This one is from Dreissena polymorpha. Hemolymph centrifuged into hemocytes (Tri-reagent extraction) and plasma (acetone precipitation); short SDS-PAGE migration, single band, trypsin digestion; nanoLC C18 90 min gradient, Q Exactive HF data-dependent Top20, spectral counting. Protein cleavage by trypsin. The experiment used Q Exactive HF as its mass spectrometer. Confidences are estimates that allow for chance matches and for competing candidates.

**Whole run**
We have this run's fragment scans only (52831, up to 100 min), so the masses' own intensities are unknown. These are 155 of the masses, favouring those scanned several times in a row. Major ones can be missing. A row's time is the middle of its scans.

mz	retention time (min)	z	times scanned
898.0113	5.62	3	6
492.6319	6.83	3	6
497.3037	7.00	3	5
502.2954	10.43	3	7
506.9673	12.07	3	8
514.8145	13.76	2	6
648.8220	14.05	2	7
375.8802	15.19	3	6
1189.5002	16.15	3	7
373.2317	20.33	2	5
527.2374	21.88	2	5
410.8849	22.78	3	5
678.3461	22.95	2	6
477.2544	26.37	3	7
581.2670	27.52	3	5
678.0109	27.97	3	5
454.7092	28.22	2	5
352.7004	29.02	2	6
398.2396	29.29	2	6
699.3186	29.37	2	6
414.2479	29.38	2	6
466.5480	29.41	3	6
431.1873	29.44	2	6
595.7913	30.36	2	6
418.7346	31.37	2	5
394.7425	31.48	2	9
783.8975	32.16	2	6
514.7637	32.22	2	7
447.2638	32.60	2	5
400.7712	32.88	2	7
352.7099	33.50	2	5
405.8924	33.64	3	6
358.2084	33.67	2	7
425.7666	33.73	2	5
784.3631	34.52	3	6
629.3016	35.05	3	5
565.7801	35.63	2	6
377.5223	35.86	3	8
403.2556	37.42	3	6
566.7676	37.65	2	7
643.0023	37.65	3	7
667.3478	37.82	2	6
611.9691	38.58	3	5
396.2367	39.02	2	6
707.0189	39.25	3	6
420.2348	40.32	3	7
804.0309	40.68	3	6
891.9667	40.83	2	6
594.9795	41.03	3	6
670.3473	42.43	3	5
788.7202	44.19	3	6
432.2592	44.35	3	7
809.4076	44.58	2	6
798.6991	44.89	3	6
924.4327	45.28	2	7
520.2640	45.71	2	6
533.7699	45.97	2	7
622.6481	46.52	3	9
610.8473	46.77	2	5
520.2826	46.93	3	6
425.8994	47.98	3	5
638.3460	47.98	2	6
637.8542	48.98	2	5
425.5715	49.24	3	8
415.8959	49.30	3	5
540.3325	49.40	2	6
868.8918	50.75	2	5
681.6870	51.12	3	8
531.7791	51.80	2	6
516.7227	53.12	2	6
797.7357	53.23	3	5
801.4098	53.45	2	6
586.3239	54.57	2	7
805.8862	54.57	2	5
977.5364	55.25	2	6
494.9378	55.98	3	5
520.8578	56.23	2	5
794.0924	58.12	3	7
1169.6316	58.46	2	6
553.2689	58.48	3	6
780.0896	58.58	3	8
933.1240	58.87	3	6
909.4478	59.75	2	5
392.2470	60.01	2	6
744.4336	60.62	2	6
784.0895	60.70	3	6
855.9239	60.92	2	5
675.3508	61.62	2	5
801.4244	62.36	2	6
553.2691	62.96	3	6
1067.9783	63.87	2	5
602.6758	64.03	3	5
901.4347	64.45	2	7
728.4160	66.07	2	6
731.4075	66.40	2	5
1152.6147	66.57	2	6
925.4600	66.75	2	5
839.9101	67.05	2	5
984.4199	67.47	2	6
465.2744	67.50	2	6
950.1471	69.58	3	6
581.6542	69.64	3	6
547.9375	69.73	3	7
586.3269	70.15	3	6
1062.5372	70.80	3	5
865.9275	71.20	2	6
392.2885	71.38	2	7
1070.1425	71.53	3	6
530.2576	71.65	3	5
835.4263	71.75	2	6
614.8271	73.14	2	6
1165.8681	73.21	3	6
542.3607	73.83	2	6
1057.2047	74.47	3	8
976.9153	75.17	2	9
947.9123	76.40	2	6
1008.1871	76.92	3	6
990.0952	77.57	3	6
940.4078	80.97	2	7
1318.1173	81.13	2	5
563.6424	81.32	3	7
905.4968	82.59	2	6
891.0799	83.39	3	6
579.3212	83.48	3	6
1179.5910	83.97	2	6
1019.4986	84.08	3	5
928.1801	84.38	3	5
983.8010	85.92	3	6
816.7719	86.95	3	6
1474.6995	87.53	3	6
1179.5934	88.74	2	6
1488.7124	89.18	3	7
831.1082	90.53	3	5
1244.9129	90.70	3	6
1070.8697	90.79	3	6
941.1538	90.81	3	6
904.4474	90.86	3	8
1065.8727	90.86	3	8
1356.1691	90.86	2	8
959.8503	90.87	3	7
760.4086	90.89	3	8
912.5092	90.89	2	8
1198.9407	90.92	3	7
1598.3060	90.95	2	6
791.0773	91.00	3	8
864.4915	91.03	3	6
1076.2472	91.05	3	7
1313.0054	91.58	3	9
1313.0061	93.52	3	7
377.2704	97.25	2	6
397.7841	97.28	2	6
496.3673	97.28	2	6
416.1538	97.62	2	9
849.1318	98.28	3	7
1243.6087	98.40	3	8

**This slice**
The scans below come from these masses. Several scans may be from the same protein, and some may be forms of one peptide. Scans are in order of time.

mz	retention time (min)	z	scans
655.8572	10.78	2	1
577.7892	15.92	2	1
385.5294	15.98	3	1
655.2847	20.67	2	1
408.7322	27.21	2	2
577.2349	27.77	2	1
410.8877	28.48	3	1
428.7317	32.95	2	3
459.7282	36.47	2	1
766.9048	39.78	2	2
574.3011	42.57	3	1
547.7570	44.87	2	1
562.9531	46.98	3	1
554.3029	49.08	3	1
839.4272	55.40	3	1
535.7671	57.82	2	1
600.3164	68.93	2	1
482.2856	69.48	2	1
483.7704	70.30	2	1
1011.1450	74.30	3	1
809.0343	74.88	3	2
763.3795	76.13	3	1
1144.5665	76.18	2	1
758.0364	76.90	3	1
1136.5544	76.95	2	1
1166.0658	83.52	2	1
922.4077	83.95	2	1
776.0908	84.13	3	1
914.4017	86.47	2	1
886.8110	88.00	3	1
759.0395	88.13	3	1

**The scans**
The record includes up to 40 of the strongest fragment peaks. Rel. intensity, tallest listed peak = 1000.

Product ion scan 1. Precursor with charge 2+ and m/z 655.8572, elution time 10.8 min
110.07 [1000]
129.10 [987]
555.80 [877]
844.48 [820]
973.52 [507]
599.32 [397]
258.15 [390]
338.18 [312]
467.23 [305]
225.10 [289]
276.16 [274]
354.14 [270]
Likeliest peptide: ISHELQAQKEK
Match confidence: very strong
Protein: Uncharacterized protein (DPMN_110240, A0A9D4QMX9)
Peak annotations:
110.07,imm. H
129.10,y(1)-H2O
225.10,int SH
258.15,y(2)-H2O
276.16,y(2)
338.18,b(3)
354.14,int SHE
467.23,b(4)
555.80,y(9)++
599.32,y(10)++
844.48,y(7)
973.52,y(8)

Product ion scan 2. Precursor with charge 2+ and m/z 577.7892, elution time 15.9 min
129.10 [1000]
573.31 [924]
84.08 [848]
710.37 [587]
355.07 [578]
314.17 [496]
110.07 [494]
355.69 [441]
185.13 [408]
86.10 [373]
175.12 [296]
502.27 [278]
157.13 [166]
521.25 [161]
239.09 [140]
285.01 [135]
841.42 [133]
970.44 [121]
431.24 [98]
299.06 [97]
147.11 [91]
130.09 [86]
Likeliest peptide: LAEMHAAQQR
Match confidence: very strong
Protein: Phosducin domain-containing protein (DPMN_191013, A0A9D3Y3Y9)
Peak annotations:
86.10,imm. L/I
110.07,imm. H
157.13,a(2)
175.12,y(1)
185.13,b(2)
314.17,b(3)
355.69,y(6)++
431.24,y(3)
502.27,y(4)
521.25,y(9)++
573.31,y(5)
710.37,y(6)
841.42,y(7)

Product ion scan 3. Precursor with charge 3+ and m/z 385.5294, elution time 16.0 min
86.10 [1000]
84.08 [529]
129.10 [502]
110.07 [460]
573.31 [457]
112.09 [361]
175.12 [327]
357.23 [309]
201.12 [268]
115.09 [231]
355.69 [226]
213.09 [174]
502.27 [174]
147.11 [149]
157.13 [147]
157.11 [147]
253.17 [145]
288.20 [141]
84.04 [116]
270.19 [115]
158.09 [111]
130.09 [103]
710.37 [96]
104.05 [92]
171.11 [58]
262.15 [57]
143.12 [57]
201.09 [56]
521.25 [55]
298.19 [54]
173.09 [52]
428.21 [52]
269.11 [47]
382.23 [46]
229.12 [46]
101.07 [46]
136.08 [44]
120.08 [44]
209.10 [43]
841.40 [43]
Same neutral mass as scan 2, in a different charge state and at about the same time. Shared peaks include scan 2's y(1), y(4), y(5), y(6), y(6)++, y(7) and y(9)++.
Likeliest peptide: LAEMHAAQQR
Match confidence: very strong
Protein: Phosducin domain-containing protein (DPMN_191013, A0A9D3Y3Y9)
Peak annotations:
84.04,imm. E-H2O
86.10,imm. L/I
101.07,imm. Q
104.05,imm. M
110.07,imm. H
112.09,imm. R-NH3
157.11,y(1)-H2O
157.13,a(2)
158.09,y(1)-NH3
173.09,int AE-CO
175.12,y(1)
201.09,int AE
209.10,int HA
269.11,int MH
355.69,y(6)++
502.27,y(4)
521.25,y(9)++
573.31,y(5)
710.37,y(6)
841.40,y(7)

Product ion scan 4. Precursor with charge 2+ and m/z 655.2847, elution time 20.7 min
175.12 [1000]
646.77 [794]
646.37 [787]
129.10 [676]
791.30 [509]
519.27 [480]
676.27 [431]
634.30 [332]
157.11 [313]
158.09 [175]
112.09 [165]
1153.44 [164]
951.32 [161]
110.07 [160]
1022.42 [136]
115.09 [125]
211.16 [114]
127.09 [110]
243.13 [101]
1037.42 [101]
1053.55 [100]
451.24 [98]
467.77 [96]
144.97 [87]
Likeliest peptide: RMGESDDC(cam)LAR
Match confidence: very strong
Protein: 40S ribosomal protein S21 (DPMN_083403, A0A9D3YCS1)
Peak annotations:
112.09,imm. R-NH3
157.11,y(1)-H2O
158.09,y(1)-NH3
175.12,y(1)
519.27,y(4)
634.30,y(5)
646.77,prec-NH3++
676.27,b(6)
791.30,b(7)
951.32,b(8)
1022.42,y(9)

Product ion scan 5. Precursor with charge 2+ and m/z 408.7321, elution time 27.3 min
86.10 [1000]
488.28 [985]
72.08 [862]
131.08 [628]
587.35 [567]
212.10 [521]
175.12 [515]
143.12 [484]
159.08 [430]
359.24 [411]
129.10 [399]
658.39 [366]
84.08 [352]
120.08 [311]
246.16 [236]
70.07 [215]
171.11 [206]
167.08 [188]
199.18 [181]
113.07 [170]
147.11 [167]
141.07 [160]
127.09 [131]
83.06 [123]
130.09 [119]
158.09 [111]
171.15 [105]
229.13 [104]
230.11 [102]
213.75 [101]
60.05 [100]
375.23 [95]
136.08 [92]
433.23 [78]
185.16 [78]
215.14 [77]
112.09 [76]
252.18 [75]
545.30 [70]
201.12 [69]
Likeliest peptide: ASAVELAR
Match confidence: very strong
Protein: VWFA domain-containing protein (DPMN_171106, A0A9D4E0M5)
Peak annotations:
60.05,imm. S
72.08,imm. V
86.10,imm. L/I
112.09,imm. R-NH3
131.08,a(2)
141.07,b(2)-H2O
143.12,int AV-CO
158.09,y(1)-NH3
159.08,b(2)
171.11,int AV
175.12,y(1)
212.10,b(3)-H2O
229.13,y(2)-NH3
230.11,b(3)
246.16,y(2)
359.24,y(3)
488.28,y(4)
587.35,y(5)
658.39,y(6)

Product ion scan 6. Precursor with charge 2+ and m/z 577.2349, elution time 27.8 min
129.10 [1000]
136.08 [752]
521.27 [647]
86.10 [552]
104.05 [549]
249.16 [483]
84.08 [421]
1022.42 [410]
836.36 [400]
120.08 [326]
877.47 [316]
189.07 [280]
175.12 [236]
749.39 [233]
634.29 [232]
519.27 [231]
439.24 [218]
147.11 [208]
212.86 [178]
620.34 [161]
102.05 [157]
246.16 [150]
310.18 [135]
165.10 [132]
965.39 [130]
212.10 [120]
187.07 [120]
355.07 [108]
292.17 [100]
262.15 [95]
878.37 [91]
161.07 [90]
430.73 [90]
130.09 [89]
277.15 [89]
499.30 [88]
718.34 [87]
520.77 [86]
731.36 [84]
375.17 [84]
Relative to scan 4, the neutral mass is about 156.10 Da lighter. Recurring here: scan 4's y(1), y(4), y(5) and y(9).
Likeliest peptide: MGESDDC(cam)LAR
Match confidence: very strong
Protein: 40S ribosomal protein S21 (DPMN_083403, A0A9D3YCS1)
Peak annotations:
86.10,imm. L/I
102.05,imm. E
104.05,imm. M
161.07,a(2)
175.12,y(1)
189.07,b(2)
246.16,y(2)
375.17,y(6)++
519.27,y(4)
634.29,y(5)
836.36,y(7)
965.39,y(8)
1022.42,y(9)

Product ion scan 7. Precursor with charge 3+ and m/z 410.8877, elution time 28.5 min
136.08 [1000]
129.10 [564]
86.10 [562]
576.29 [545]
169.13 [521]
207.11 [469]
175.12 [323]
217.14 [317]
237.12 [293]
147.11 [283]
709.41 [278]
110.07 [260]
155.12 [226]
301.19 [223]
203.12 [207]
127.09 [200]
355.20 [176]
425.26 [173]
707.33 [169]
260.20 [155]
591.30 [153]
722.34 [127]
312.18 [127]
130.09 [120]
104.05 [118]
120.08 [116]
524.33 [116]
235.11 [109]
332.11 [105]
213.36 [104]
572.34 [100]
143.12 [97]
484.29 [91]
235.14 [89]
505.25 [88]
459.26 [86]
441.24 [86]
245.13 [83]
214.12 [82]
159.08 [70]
Likeliest peptide: AYVSTHIGTPGK
Match confidence: very strong
Protein: Eukaryotic translation initiation factor 3 subunit F (DPMN_113388, A0A9D4KHF3)
Peak annotations:
86.10,imm. L/I
110.07,imm. H
129.10,y(1)-H2O
130.09,y(1)-NH3
136.08,imm. Y
147.11,y(1)
207.11,a(2)
235.11,b(2)
301.19,y(3)
355.20,y(7)++
441.24,y(5)-H2O
459.26,y(5)
572.34,y(6)

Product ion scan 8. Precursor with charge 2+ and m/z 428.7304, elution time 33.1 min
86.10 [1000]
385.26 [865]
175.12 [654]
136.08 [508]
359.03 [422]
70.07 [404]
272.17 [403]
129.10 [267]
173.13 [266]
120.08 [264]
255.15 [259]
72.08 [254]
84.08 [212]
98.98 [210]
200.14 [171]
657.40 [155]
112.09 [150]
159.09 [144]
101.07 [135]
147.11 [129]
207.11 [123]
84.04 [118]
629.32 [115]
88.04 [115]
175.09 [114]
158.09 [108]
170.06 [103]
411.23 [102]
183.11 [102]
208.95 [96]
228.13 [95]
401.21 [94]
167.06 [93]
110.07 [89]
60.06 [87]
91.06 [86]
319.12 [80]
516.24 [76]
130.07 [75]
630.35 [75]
Likeliest peptide: QVIDEPR
Match confidence: strong
Protein: Uncharacterized protein (DPMN_119294, A0A9D4GLP5)
Peak annotations:
70.07,imm. P
72.08,imm. V
84.04,imm. E-H2O
86.10,imm. L/I
88.04,imm. D
101.07,a(1)
112.09,imm. R-NH3
158.09,y(1)-NH3
175.12,y(1)
200.14,a(2)
228.13,b(2)
255.15,y(2)-NH3
272.17,y(2)
401.21,y(3)
516.24,y(4)
629.32,y(5)

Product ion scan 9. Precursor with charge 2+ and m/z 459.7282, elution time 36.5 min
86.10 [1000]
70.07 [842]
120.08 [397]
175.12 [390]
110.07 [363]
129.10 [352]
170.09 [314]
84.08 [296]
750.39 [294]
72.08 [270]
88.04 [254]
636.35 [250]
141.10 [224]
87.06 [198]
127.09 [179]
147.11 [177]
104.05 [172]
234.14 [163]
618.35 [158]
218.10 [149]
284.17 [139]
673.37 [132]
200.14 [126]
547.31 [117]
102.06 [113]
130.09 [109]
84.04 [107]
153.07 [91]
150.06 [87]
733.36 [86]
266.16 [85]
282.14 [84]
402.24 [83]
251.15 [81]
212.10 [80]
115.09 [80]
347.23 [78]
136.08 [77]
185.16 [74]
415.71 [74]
Likeliest peptide: NMFELHK
Match confidence: moderate
Protein: Eukaryotic translation initiation factor 3 subunit F (DPMN_113388, A0A9D4KHF3), if the peptide is right
Peak annotations:
84.04,imm. E-H2O
84.08,imm. K-NH3
86.10,imm. L/I
87.06,a(1)
102.06,imm. E
104.05,imm. M
110.07,imm. H
120.08,imm. F
129.10,y(1)-H2O
130.09,y(1)-NH3
147.11,y(1)
218.10,a(2)
266.16,y(2)-H2O
284.17,y(2)
673.37,y(5)

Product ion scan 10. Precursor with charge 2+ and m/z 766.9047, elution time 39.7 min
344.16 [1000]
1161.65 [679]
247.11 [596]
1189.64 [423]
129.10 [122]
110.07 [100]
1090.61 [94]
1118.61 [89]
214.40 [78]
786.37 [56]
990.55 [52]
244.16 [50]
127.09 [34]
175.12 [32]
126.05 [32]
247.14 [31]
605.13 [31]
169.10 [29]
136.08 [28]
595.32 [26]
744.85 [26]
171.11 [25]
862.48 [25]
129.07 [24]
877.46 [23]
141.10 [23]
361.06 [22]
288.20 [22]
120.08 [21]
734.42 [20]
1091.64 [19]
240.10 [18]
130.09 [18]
Likeliest peptide: GLAPRPAAQQQAPPM
Match confidence: very strong
Protein: VWFA domain-containing protein (DPMN_171106, A0A9D4E0M5)
Peak annotations:
141.10,int AP-CO
169.10,int AP
171.11,b(2)
247.11,y(2)
344.16,y(3)
990.55,b(10)
1090.61,a(11)
1118.61,b(11)
1161.65,a(12)
1189.64,b(12)

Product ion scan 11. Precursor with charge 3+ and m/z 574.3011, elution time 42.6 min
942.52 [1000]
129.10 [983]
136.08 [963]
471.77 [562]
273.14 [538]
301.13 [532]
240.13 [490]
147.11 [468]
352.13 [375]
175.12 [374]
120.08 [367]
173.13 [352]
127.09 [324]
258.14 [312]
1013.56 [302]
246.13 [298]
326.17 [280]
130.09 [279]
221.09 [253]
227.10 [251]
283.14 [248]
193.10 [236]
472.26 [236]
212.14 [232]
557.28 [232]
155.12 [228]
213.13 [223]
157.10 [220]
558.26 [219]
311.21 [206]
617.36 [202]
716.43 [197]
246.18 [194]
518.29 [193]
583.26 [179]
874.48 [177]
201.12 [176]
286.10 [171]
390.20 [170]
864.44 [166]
Likeliest peptide: VGTVGYMAPEVVKNEK
Match confidence: very strong
Protein: G protein-coupled receptor kinase (DPMN_067418, A0A9D3YZM2)
Peak annotations:
129.10,a(2)
130.09,y(1)-NH3
136.08,imm. Y
147.11,y(1)
157.10,b(2)
173.13,int TV-CO
193.10,int GY-CO
201.12,int TV
221.09,int GY
227.10,int PE
240.13,b(3)-H2O
258.14,b(3)
326.17,int PEV
352.13,int GYM
390.20,y(3)
471.77,y(8)++
518.29,y(4)
617.36,y(5)
716.43,y(6)
942.52,y(8)
1013.56,y(9)

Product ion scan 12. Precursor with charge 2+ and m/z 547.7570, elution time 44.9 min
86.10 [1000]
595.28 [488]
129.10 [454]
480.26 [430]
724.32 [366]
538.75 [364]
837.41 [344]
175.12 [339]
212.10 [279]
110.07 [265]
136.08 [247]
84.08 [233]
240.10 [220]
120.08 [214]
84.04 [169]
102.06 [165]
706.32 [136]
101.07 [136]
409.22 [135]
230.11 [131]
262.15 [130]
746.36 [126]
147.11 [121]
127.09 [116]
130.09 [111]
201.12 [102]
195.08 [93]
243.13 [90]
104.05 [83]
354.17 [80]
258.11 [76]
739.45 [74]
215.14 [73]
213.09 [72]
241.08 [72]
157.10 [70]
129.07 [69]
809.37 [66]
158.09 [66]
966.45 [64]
Likeliest peptide: QELEDAFSR
Match confidence: very strong
Protein: RRM domain-containing protein (DPMN_015125, A0A9D4NC80)
Peak annotations:
84.04,imm. E-H2O
86.10,imm. L/I
101.07,a(1)
102.06,imm. E
120.08,imm. F
158.09,y(1)-NH3
175.12,y(1)
215.14,int EL-CO
230.11,a(2)
240.10,b(2)-H2O
241.08,b(2)-NH3
243.13,int EL
258.11,b(2)
262.15,y(2)
354.17,b(3)-NH3
409.22,y(3)
480.26,y(4)
538.75,prec-H2O++
595.28,y(5)
706.32,y(6)-H2O
724.32,y(6)
837.41,y(7)
966.45,y(8)

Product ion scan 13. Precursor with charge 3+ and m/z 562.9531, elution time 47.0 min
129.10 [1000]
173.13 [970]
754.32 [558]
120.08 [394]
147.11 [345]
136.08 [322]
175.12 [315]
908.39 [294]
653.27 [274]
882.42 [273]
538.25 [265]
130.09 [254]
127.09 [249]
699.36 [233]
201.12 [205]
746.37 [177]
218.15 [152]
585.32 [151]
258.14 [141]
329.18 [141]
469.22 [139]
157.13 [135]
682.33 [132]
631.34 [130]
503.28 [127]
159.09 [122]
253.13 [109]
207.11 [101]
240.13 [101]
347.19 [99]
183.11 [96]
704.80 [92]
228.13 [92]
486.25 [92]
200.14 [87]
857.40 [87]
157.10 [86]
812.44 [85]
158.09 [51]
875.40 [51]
Likeliest peptide: KGWNVNIEDGAGVEAK
Match confidence: very strong
Protein: proton-translocating NAD(P)(+) transhydrogenase (DPMN_021025, A0A9D4NLI1)
Peak annotations:
129.10,y(1)-H2O
130.09,y(1)-NH3
147.11,y(1)
159.09,imm. W
200.14,y(2)-H2O
201.12,y(2)-NH3
218.15,y(2)
228.13,int AGV
329.18,y(3)-H2O
347.19,y(3)
469.22,b(4)-NH3
486.25,b(4)
503.28,y(5)
631.34,y(7)
682.33,b(6)-NH3
699.36,b(6)
746.37,y(8)
812.44,b(7)
857.40,y(9)-H2O
875.40,y(9)

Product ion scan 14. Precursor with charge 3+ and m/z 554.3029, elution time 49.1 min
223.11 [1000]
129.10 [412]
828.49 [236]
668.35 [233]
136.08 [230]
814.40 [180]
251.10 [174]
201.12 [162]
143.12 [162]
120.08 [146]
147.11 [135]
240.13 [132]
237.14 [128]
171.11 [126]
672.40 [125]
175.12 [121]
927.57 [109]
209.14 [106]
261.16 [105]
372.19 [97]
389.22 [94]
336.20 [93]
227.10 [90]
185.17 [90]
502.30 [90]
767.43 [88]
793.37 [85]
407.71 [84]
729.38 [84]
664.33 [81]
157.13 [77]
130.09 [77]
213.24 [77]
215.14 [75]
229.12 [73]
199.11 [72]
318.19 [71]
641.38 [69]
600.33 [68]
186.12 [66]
Likeliest peptide: SYEPEKVGVGLIQGGK
Match confidence: very strong
Protein: Eukaryotic translation initiation factor 3 subunit F (DPMN_113388, A0A9D4KHF3)
Peak annotations:
129.10,y(1)-H2O
130.09,y(1)-NH3
136.08,imm. Y
143.12,int GL-CO
147.11,y(1)
171.11,int GL
186.12,y(2)-H2O
199.11,int EP-CO
223.11,a(2)
227.10,int EP
251.10,b(2)
261.16,y(3)
372.19,y(4)-NH3
389.22,y(4)
502.30,y(5)
641.38,y(13)++
672.40,y(7)
729.38,b(14)++
828.49,y(9)
927.57,y(10)
Probable co-eluting peptide: HVVFGQVVEGM(ox)DVVK, 3+, precursor 553.62. Ions: b(2) 237.14, b(3) 336.20, y(6) 664.33, b(6) 668.35, y(7) 793.37

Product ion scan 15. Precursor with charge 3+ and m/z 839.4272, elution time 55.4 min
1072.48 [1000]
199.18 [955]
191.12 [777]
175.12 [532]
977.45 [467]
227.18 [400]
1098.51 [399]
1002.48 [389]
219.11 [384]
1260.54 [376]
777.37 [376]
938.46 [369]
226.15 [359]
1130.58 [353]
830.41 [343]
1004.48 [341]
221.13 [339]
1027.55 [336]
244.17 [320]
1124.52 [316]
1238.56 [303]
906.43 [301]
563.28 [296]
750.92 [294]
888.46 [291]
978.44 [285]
Likeliest peptide: IIASKDHASIQ(deam)INFAEVDETTGR
Match confidence: weak
Runners-up: IIASKDHASIQIN(deam)FAEVDETTGR - very weak; IIASKDHASIQINFAEVDETTGR isolated at M+1 - very weak
Protein: 40S ribosomal protein S21 (DPMN_083403, A0A9D3YCS1)
Peak annotations, assuming the first:
175.12,y(1)
199.18,a(2)
227.18,b(2)
563.28,y(5)
777.37,y(7)
906.43,y(8)
977.45,y(9)
1002.48,y(18)++
1124.52,y(10)
1238.56,y(11)

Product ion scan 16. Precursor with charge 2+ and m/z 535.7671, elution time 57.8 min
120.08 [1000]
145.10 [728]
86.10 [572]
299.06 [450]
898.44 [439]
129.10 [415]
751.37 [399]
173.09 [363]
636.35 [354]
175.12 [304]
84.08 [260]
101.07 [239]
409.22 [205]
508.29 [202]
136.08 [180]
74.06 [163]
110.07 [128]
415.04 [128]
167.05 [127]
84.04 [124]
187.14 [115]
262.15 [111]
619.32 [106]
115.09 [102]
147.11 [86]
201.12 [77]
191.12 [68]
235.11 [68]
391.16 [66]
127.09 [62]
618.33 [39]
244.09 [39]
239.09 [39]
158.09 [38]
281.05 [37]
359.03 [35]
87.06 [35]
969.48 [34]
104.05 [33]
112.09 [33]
Likeliest peptide: TAFDQVFSR
Match confidence: very strong
Protein: Uncharacterized protein (DPMN_119294, A0A9D4GLP5)
Peak annotations:
74.06,a(1)
84.04,imm. Q-NH3
101.07,imm. Q
112.09,imm. R-NH3
120.08,imm. F
145.10,a(2)
158.09,y(1)-NH3
173.09,b(2)
175.12,y(1)
235.11,int FS
244.09,int DQ
262.15,y(2)
409.22,y(3)
508.29,y(4)
618.33,y(5)-H2O
619.32,y(5)-NH3
636.35,y(5)
751.37,y(6)
898.44,y(7)
969.48,y(8)

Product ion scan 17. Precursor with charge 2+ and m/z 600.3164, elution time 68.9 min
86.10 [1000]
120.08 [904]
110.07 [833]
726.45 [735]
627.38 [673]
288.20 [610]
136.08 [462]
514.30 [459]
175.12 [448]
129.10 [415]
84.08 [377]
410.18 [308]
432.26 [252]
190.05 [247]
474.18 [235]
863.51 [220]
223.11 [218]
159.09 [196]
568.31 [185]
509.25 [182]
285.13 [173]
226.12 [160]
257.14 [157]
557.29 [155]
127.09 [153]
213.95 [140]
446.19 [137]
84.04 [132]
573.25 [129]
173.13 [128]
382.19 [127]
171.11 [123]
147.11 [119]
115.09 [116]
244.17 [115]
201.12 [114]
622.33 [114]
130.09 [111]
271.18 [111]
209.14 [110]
Likeliest peptide: (ac)-M(ox)FHVLPEIR
Match confidence: very strong
Protein: Uncharacterized protein (DPMN_066709, A0A9D3YUJ4)
Peak annotations:
84.04,imm. E-H2O
86.10,imm. L/I
110.07,imm. H
120.08,imm. F
175.12,y(1)
190.05,b(1)
257.14,int FH-CO
271.18,y(2)-NH3
285.13,int FH
288.20,y(2)
410.18,b(3)-CH4SO
432.26,y(7)++
446.19,a(3)
474.18,b(3)
509.25,b(4)-CH4SO
514.30,y(4)
568.31,prec-CH4SO++
573.25,b(4)
622.33,b(5)-CH4SO
627.38,y(5)
726.45,y(6)
863.51,y(7)

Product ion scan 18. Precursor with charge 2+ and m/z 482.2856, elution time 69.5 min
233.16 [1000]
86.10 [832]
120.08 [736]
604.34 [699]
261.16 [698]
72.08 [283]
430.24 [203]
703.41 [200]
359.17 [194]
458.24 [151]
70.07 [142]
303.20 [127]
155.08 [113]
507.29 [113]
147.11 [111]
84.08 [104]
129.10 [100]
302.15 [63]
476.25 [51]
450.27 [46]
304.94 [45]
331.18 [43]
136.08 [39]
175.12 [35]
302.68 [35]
Likeliest peptide: LFVPGFGVK
Match confidence: very strong
Protein: Uncharacterized protein (DPMN_119294, A0A9D4GLP5)
Peak annotations:
70.07,imm. P
72.08,imm. V
84.08,imm. K-NH3
86.10,imm. L/I
120.08,imm. F
129.10,y(1)-H2O
147.11,y(1)
155.08,int PG
233.16,a(2)
261.16,b(2)
302.15,int PGF
302.68,y(6)++
303.20,y(3)
450.27,y(4)
458.24,int PGFGV
507.29,y(5)
604.34,y(6)
703.41,y(7)

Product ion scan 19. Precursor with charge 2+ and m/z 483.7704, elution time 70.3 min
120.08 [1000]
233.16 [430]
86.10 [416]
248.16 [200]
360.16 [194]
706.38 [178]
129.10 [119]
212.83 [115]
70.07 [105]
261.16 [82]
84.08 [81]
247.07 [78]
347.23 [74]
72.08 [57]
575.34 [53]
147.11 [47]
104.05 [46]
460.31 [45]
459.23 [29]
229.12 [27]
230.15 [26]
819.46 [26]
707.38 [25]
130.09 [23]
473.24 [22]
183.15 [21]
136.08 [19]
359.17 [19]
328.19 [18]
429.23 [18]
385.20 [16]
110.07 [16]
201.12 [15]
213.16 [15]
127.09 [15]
Likeliest peptide: FLMDLVTK
Match confidence: very strong
Protein: Eukaryotic translation initiation factor 3 subunit F (DPMN_113388, A0A9D4KHF3)
Peak annotations:
72.08,imm. V
84.08,imm. K-NH3
86.10,imm. L/I
104.05,imm. M
120.08,imm. F
129.10,y(1)-H2O
130.09,y(1)-NH3
147.11,y(1)
201.12,int VT
213.16,int LV
229.12,int DL
230.15,y(2)-H2O
233.16,a(2)
247.07,int MD
248.16,y(2)
261.16,b(2)
328.19,int DLV
347.23,y(3)
360.16,int LMD
429.23,int DLVT
459.23,int MDLV
460.31,y(4)
473.24,int LMDL
575.34,y(5)
706.38,y(6)
819.46,y(7)

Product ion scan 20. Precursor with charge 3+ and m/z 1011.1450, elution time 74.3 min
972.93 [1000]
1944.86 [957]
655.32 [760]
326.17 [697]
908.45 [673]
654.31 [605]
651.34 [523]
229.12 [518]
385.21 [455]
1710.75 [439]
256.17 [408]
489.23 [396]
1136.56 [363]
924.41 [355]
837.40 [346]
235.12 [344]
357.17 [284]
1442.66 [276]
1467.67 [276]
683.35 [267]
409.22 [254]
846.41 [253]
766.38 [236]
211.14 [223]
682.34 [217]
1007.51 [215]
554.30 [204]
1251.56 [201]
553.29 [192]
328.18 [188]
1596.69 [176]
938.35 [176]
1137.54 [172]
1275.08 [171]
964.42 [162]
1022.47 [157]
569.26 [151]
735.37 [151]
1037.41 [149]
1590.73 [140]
Likeliest peptide: GVVEVTNAFAVPHNESEDEVAADLEYAR
Match confidence: very strong
Protein: Eukaryotic translation initiation factor 3 subunit F (DPMN_113388, A0A9D4KHF3)
Peak annotations:
229.12,int VE
235.12,int PH
256.17,b(3)
326.17,y(5)++
328.18,int VVE
385.21,b(4)
409.22,y(3)
651.34,y(5)
682.34,b(7)-NH3
766.38,y(6)
837.40,y(7)
908.45,y(8)
924.41,y(16)++
964.42,y(17)-NH3++
972.93,y(17)++
1007.51,y(9)
1022.47,y(18)++
1136.56,y(10)
1251.56,y(11)
1467.67,y(13)
1596.69,y(14)
1710.75,y(15)
1944.86,y(17)

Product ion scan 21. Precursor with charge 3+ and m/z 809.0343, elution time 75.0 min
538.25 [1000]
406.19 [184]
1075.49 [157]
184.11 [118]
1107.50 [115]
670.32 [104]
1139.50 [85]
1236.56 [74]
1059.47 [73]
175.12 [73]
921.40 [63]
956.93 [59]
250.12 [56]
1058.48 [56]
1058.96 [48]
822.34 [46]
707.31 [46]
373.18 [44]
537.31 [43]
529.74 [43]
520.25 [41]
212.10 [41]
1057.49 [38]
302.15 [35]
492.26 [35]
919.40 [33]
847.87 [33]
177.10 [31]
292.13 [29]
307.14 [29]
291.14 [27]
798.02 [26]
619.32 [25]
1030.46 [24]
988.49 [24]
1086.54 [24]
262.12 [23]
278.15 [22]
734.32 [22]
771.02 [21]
Likeliest peptide: NPPGFAFVEFEDPRDVSDAC(cam)R
Match confidence: very strong
Protein: RRM domain-containing protein (DPMN_015125, A0A9D4NC80)
Peak annotations:
175.12,y(1)
184.11,a(2)
212.10,b(2)
291.14,b(3)-H2O
292.13,b(3)-NH3
302.15,int PGF
373.18,int PGFA
406.19,y(3)
520.25,int PGFAF
529.74,y(9)-NH3++
538.25,y(9)++
619.32,int PGFAFV
670.32,int PRDVSD
707.31,y(6)
771.02,y(20)+++
822.34,y(7)
847.87,y(14)++
921.40,y(15)++
956.93,y(16)++
1030.46,y(17)++
1057.49,y(9)-H2O
1058.48,y(9)-NH3
1058.96,y(18)++
1059.47,y(9)-NH3 M+1
1075.49,y(9)
1107.50,y(19)++

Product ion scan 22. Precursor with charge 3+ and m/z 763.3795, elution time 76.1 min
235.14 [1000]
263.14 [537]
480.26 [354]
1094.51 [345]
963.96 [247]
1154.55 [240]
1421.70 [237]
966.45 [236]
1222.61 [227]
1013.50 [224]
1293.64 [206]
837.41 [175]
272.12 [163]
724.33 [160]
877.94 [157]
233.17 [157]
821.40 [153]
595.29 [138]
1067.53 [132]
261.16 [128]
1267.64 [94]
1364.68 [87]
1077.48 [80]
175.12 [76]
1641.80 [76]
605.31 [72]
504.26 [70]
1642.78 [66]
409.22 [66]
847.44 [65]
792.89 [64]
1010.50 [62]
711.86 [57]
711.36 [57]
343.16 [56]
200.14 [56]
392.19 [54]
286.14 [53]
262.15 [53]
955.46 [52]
Relative to scan 12, the neutral mass is about 1193.62 Da heavier. Recurring here: scan 12's y(1), y(2), y(3), y(4), y(5), y(6), y(7) and y(8).
Likeliest peptide: VYVGDLGYGAAKQELEDAFSR
Match confidence: very strong
Protein: RRM domain-containing protein (DPMN_015125, A0A9D4NC80)
Peak annotations:
175.12,y(1)
200.14,int AK
235.14,a(2)
262.15,y(2)
263.14,b(2)
272.12,int VGD
286.14,int GDL
343.16,int GDLG
392.19,y(3)-NH3
409.22,y(3)
480.26,y(4)
595.29,y(5)
711.36,y(13)++
711.86,y(13)++ M+1
724.33,y(6)
792.89,y(14)++
821.40,y(15)++
837.41,y(7)
877.94,y(16)++
955.46,y(18)-NH3++
963.96,y(18)++
966.45,y(8)
1013.50,y(19)++
1077.48,y(9)-NH3
1094.51,y(9)
1222.61,y(10)
1293.64,y(11)
1364.68,y(12)
1421.70,y(13)
1641.80,y(15)

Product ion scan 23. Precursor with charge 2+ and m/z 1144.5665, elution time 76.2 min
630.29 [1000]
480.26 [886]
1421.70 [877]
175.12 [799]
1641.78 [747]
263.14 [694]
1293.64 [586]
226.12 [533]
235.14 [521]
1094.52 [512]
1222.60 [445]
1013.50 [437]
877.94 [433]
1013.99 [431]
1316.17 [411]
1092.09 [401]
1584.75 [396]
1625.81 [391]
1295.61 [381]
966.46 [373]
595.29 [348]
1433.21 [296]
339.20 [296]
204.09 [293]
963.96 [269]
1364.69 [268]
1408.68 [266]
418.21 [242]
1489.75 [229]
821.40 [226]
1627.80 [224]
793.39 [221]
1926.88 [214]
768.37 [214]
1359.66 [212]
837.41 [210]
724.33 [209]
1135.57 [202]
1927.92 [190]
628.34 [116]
Same neutral mass as scan 22, at another charge and at about the same time. Shared peaks include that scan's y(11), y(12), y(13), y(15), y(15)++, y(16)++, y(18)++ and y(19)++.
Likeliest peptide: VYVGDLGYGAAKQELEDAFSR
Match confidence: very strong
Protein: RRM domain-containing protein (DPMN_015125, A0A9D4NC80)
Peak annotations:
175.12,y(1)
235.14,a(2)
263.14,b(2)
480.26,y(4)
595.29,y(5)
724.33,y(6)
821.40,y(15)++
837.41,y(7)
877.94,y(16)++
963.96,y(18)++
966.46,y(8)
1013.50,y(19)++
1013.99,b(19)++
1094.52,y(9)
1135.57,prec-H2O++
1222.60,y(10)
1293.64,y(11)
1364.69,y(12)
1421.70,y(13)
1584.75,y(14)
1641.78,y(15)

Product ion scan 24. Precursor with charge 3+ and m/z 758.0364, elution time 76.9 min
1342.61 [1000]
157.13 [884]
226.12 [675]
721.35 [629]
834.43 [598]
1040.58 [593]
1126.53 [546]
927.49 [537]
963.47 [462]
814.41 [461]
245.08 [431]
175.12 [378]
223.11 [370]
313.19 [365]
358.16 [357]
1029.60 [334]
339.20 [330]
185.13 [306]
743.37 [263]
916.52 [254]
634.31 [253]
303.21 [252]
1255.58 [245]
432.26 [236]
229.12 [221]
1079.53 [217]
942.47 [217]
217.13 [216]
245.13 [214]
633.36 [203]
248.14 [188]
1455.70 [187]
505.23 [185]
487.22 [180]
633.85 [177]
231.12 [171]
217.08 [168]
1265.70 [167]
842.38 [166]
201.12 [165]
Likeliest peptide: AIQFLDEISEYELSSDEKR
Match confidence: very strong
Protein: G protein-coupled receptor kinase (DPMN_067418, A0A9D3YZM2)
Peak annotations:
157.13,a(2)
175.12,y(1)
185.13,b(2)
201.12,int IS
217.08,int SE
229.12,int LD
245.08,int DE
303.21,y(2)
313.19,b(3)
358.16,int LDE
432.26,y(3)
505.23,int FLDE
634.31,y(5)
721.35,y(6)
834.43,y(7)
963.47,y(8)
1126.53,y(9)
1255.58,y(10)
1342.61,y(11)
1455.70,y(12)
Probable co-eluting peptide: SYPQLLATFNAYK, 2+, precursor 758.40. Ions: y(6) 743.37, y(7) 814.41, y(8) 927.49, y(9) 1040.58

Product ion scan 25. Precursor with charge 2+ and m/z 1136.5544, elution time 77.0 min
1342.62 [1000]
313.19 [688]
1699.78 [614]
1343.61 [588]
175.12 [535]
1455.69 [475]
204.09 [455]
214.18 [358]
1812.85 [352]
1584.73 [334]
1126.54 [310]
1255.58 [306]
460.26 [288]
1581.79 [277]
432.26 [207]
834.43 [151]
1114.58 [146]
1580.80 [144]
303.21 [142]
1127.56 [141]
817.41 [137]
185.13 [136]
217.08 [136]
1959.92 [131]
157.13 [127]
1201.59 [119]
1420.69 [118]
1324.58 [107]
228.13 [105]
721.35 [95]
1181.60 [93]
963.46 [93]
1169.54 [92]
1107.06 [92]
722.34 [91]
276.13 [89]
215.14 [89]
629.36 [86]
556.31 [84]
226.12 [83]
The same neutral mass as scan 24, in a different charge state and at about the same time. The peaks in common include scan 24's y(3), y(6), y(7), y(8), y(9), y(10), y(11) and y(12).
Likeliest peptide: AIQFLDEISEYELSSDEKR
Match confidence: very strong
Protein: G protein-coupled receptor kinase (DPMN_067418, A0A9D3YZM2)
Peak annotations:
157.13,a(2)
175.12,y(1)
185.13,b(2)
217.08,int SE
276.13,int QF
303.21,y(2)
313.19,b(3)
432.26,y(3)
460.26,b(4)
556.31,b(5)-NH3
721.35,y(6)
817.41,b(7)
834.43,y(7)
963.46,y(8)
1126.54,y(9)
1255.58,y(10)
1342.62,y(11)
1455.69,y(12)
1584.73,y(13)
1699.78,y(14)
1812.85,y(15)
1959.92,y(16)

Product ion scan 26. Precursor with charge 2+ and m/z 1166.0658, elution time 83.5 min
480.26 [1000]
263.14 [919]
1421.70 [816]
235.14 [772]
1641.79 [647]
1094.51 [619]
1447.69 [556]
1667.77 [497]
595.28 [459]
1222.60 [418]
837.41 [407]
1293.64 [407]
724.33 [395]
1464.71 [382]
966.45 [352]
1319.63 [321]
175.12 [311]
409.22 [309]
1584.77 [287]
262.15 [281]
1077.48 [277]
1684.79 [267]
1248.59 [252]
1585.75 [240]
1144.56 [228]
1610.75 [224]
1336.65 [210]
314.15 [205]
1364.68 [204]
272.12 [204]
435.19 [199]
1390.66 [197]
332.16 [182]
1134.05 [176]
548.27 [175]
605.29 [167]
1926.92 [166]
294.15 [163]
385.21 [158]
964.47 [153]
Likeliest peptide: no reliable match

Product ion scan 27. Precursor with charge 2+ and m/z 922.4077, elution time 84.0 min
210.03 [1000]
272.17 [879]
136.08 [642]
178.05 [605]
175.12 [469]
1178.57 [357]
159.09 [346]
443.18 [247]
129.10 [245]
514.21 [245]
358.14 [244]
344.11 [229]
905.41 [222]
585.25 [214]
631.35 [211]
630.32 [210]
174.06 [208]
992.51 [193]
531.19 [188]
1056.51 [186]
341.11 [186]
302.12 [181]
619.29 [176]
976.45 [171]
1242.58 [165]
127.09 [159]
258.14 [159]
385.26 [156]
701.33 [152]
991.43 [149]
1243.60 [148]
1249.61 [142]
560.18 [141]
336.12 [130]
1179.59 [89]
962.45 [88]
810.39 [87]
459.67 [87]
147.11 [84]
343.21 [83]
Likeliest peptide: (ac)-MQNDAGEFVDM(ox)YIPR
Match confidence: very strong
Protein: 40S ribosomal protein S21 (DPMN_083403, A0A9D3YCS1)
Peak annotations:
136.08,imm. Y
174.06,b(1)
175.12,y(1)
272.17,y(2)
302.12,b(2)
358.14,int QND
385.26,y(3)
531.19,b(4)
810.39,y(6)
992.51,y(8)-CH4SO
1056.51,y(8)
1242.58,y(10)

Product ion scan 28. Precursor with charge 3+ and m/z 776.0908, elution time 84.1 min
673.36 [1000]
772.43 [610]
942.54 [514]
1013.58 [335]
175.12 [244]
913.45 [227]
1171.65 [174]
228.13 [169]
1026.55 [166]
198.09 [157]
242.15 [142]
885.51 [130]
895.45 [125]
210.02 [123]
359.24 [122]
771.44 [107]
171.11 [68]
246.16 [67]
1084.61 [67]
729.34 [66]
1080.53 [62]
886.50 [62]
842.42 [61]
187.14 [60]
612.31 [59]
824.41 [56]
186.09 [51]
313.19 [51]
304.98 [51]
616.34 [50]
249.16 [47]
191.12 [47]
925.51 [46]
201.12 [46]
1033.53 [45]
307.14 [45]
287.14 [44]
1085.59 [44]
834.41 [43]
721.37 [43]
Likeliest peptide: unassigned

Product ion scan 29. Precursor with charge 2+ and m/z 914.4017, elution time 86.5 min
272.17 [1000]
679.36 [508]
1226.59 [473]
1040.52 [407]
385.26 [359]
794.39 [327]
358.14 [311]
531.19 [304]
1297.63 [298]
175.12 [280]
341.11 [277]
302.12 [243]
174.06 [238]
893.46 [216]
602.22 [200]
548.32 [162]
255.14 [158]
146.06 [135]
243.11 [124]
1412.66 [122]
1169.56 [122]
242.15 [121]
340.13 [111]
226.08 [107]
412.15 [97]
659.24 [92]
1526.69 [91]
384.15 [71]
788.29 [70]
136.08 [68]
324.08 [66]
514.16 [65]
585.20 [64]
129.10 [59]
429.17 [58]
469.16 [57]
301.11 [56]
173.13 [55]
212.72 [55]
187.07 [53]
Against scan 27, this peptide measures about 16.01 Da lighter. The peaks in common include that scan's b(1), b(2), b(4), y(1), y(2) and y(3). Moved by the same mass: that scan's y(6) to 794.39, y(8) to 1040.52, y(10) to 1226.59.
Likeliest peptide: (ac)-MQNDAGEFVDMYIPR
Match confidence: very strong
Protein: 40S ribosomal protein S21 (DPMN_083403, A0A9D3YCS1)
Peak annotations:
136.08,imm. Y
146.06,a(1)
174.06,b(1)
175.12,y(1)
187.07,int DA
243.11,int QN
255.14,y(2)-NH3
272.17,y(2)
301.11,int NDA
302.12,b(2)
358.14,int QND
385.26,y(3)
429.17,int QNDA
514.16,b(4)-NH3
531.19,b(4)
548.32,y(4)
585.20,b(5)-NH3
602.22,b(5)
659.24,b(6)
679.36,y(5)
788.29,b(7)
794.39,y(6)
893.46,y(7)
1040.52,y(8)
1169.56,y(9)
1226.59,y(10)
1297.63,y(11)
1412.66,y(12)
1526.69,y(13)

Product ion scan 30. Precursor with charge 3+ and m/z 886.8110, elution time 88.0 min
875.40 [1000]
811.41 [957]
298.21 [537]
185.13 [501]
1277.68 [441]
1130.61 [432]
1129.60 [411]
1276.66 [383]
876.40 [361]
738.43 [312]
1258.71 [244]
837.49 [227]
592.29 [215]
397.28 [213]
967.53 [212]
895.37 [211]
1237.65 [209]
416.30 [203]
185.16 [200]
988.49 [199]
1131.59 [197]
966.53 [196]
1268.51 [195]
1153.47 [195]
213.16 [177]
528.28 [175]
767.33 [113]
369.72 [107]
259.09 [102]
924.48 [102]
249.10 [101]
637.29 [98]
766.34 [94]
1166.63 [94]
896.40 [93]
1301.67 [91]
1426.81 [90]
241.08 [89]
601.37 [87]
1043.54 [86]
Likeliest peptide: LAIVLEYVEDVLANKIPADNVM(ox)GR
Match confidence: strong
Protein: Eukaryotic translation initiation factor 3 subunit F (DPMN_113388, A0A9D4KHF3)
Peak annotations:
185.13,b(2)
298.21,b(3)
397.28,b(4)
592.29,y(5)
811.41,y(8)-CH4SO
875.40,y(8)
988.49,y(9)
1166.63,y(11)-CH4SO
1237.65,y(22)++
1301.67,y(12)
Probable co-eluting peptide: HQEEIEEEENLFYEVHEVVVR, 3+, precursor 886.09. Ions: y(5) 601.37, b(5) 637.29, y(6) 738.43, b(6) 766.34, y(7) 837.49, b(7) 895.37, y(8) 966.53, y(9) 1129.60, b(9) 1153.47

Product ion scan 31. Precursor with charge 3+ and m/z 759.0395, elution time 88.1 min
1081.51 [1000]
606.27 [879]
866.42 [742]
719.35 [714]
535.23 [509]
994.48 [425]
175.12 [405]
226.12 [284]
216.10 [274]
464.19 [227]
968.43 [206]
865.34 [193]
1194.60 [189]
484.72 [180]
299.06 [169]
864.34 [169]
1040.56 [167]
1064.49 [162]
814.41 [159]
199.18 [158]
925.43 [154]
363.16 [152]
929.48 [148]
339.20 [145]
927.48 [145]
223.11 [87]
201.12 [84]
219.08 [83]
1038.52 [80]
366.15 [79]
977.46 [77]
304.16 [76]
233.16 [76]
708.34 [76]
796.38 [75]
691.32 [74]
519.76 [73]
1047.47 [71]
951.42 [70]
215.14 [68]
Likeliest peptide: no peptide assigned

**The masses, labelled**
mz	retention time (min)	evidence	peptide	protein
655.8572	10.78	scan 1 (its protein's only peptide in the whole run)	ISHELQAQKEK	Uncharacterized protein (A0A9D4QMX9) (rests on one peptide)
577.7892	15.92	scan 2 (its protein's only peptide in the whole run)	LAEMHAAQQR	Phosducin domain-containing protein (A0A9D3Y3Y9) (rests on one peptide)
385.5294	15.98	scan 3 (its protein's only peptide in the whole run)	LAEMHAAQQR	Phosducin domain-containing protein (A0A9D3Y3Y9) (rests on one peptide)
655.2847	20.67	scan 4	RMGESDDC(cam)LAR	40S ribosomal protein S21 (A0A9D3YCS1)
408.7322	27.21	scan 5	ASAVELAR	VWFA domain-containing protein (A0A9D4E0M5)
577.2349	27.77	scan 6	MGESDDC(cam)LAR	40S ribosomal protein S21 (A0A9D3YCS1)
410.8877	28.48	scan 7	AYVSTHIGTPGK	Eukaryotic translation initiation factor 3 subunit F (A0A9D4KHF3)
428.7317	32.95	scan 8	QVIDEPR	Uncharacterized protein (A0A9D4GLP5)
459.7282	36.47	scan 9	NMFELHK (uncertain)	Eukaryotic translation initiation factor 3 subunit F (A0A9D4KHF3), if the peptide is right
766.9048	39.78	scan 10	GLAPRPAAQQQAPPM	VWFA domain-containing protein (A0A9D4E0M5)
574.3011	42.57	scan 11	VGTVGYMAPEVVKNEK	G protein-coupled receptor kinase (A0A9D3YZM2)
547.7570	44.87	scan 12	QELEDAFSR	RRM domain-containing protein (A0A9D4NC80)
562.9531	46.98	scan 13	KGWNVNIEDGAGVEAK	proton-translocating NAD(P)(+) transhydrogenase (A0A9D4NLI1)
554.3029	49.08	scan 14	SYEPEKVGVGLIQGGK	Eukaryotic translation initiation factor 3 subunit F (A0A9D4KHF3)
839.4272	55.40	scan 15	IIASKDHASIQ(deam)INFAEVDETTGR (uncertain)	40S ribosomal protein S21 (A0A9D3YCS1)
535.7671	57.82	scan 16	TAFDQVFSR	Uncharacterized protein (A0A9D4GLP5)
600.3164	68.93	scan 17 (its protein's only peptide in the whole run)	(ac)-M(ox)FHVLPEIR	Uncharacterized protein (A0A9D3YUJ4) (rests on one peptide)
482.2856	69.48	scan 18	LFVPGFGVK	Uncharacterized protein (A0A9D4GLP5)
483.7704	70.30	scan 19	FLMDLVTK	Eukaryotic translation initiation factor 3 subunit F (A0A9D4KHF3)
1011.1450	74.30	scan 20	GVVEVTNAFAVPHNESEDEVAADLEYAR	Eukaryotic translation initiation factor 3 subunit F (A0A9D4KHF3)
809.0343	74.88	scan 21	NPPGFAFVEFEDPRDVSDAC(cam)R	RRM domain-containing protein (A0A9D4NC80)
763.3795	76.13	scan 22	VYVGDLGYGAAKQELEDAFSR	RRM domain-containing protein (A0A9D4NC80)
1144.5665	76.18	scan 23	VYVGDLGYGAAKQELEDAFSR	RRM domain-containing protein (A0A9D4NC80)
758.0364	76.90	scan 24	AIQFLDEISEYELSSDEKR	G protein-coupled receptor kinase (A0A9D3YZM2)
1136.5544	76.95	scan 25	AIQFLDEISEYELSSDEKR	G protein-coupled receptor kinase (A0A9D3YZM2)
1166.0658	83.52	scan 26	unassigned	-
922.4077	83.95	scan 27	(ac)-MQNDAGEFVDM(ox)YIPR	40S ribosomal protein S21 (A0A9D3YCS1)
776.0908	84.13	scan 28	unassigned	-
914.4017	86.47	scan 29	(ac)-MQNDAGEFVDMYIPR	40S ribosomal protein S21 (A0A9D3YCS1)
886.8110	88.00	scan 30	LAIVLEYVEDVLANKIPADNVM(ox)GR	Eukaryotic translation initiation factor 3 subunit F (A0A9D4KHF3)
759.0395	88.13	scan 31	unassigned	-

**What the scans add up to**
- Scans 4, 6, 15, 27 and 29: 4 peptides of 40S ribosomal protein S21 (DPMN_083403, A0A9D3YCS1). These scans cover residues 1-15, 23-45 and 61-71 of its 83 residues.
- Scans 5 and 10: 2 peptides of VWFA domain-containing protein (DPMN_171106, A0A9D4E0M5). These scans cover residues 213-220 and 238-252 of its 252 residues.
- Scans 7, 14, 19, 20 and 30: 5 peptides of Eukaryotic translation initiation factor 3 subunit F (DPMN_113388, A0A9D4KHF3). These scans cover residues 42-69, 130-141, 156-171 and 198-229 of its 273 residues. Scan 9 may belong here too.
- Scans 8, 16 and 18: 3 peptides of Uncharacterized protein (DPMN_119294, A0A9D4GLP5). These scans cover residues 70-78, 303-311 and 689-695 of its 768 residues.
- Scans 11, 24 and 25: 2 peptides of G protein-coupled receptor kinase (DPMN_067418, A0A9D3YZM2). These scans cover residues 80-98 and 347-362 of its 566 residues.
- Scans 12, 21, 22 and 23: 3 peptides of RRM domain-containing protein (DPMN_015125, A0A9D4NC80). These scans cover residues 10-30 and 42-62 of its 158 residues.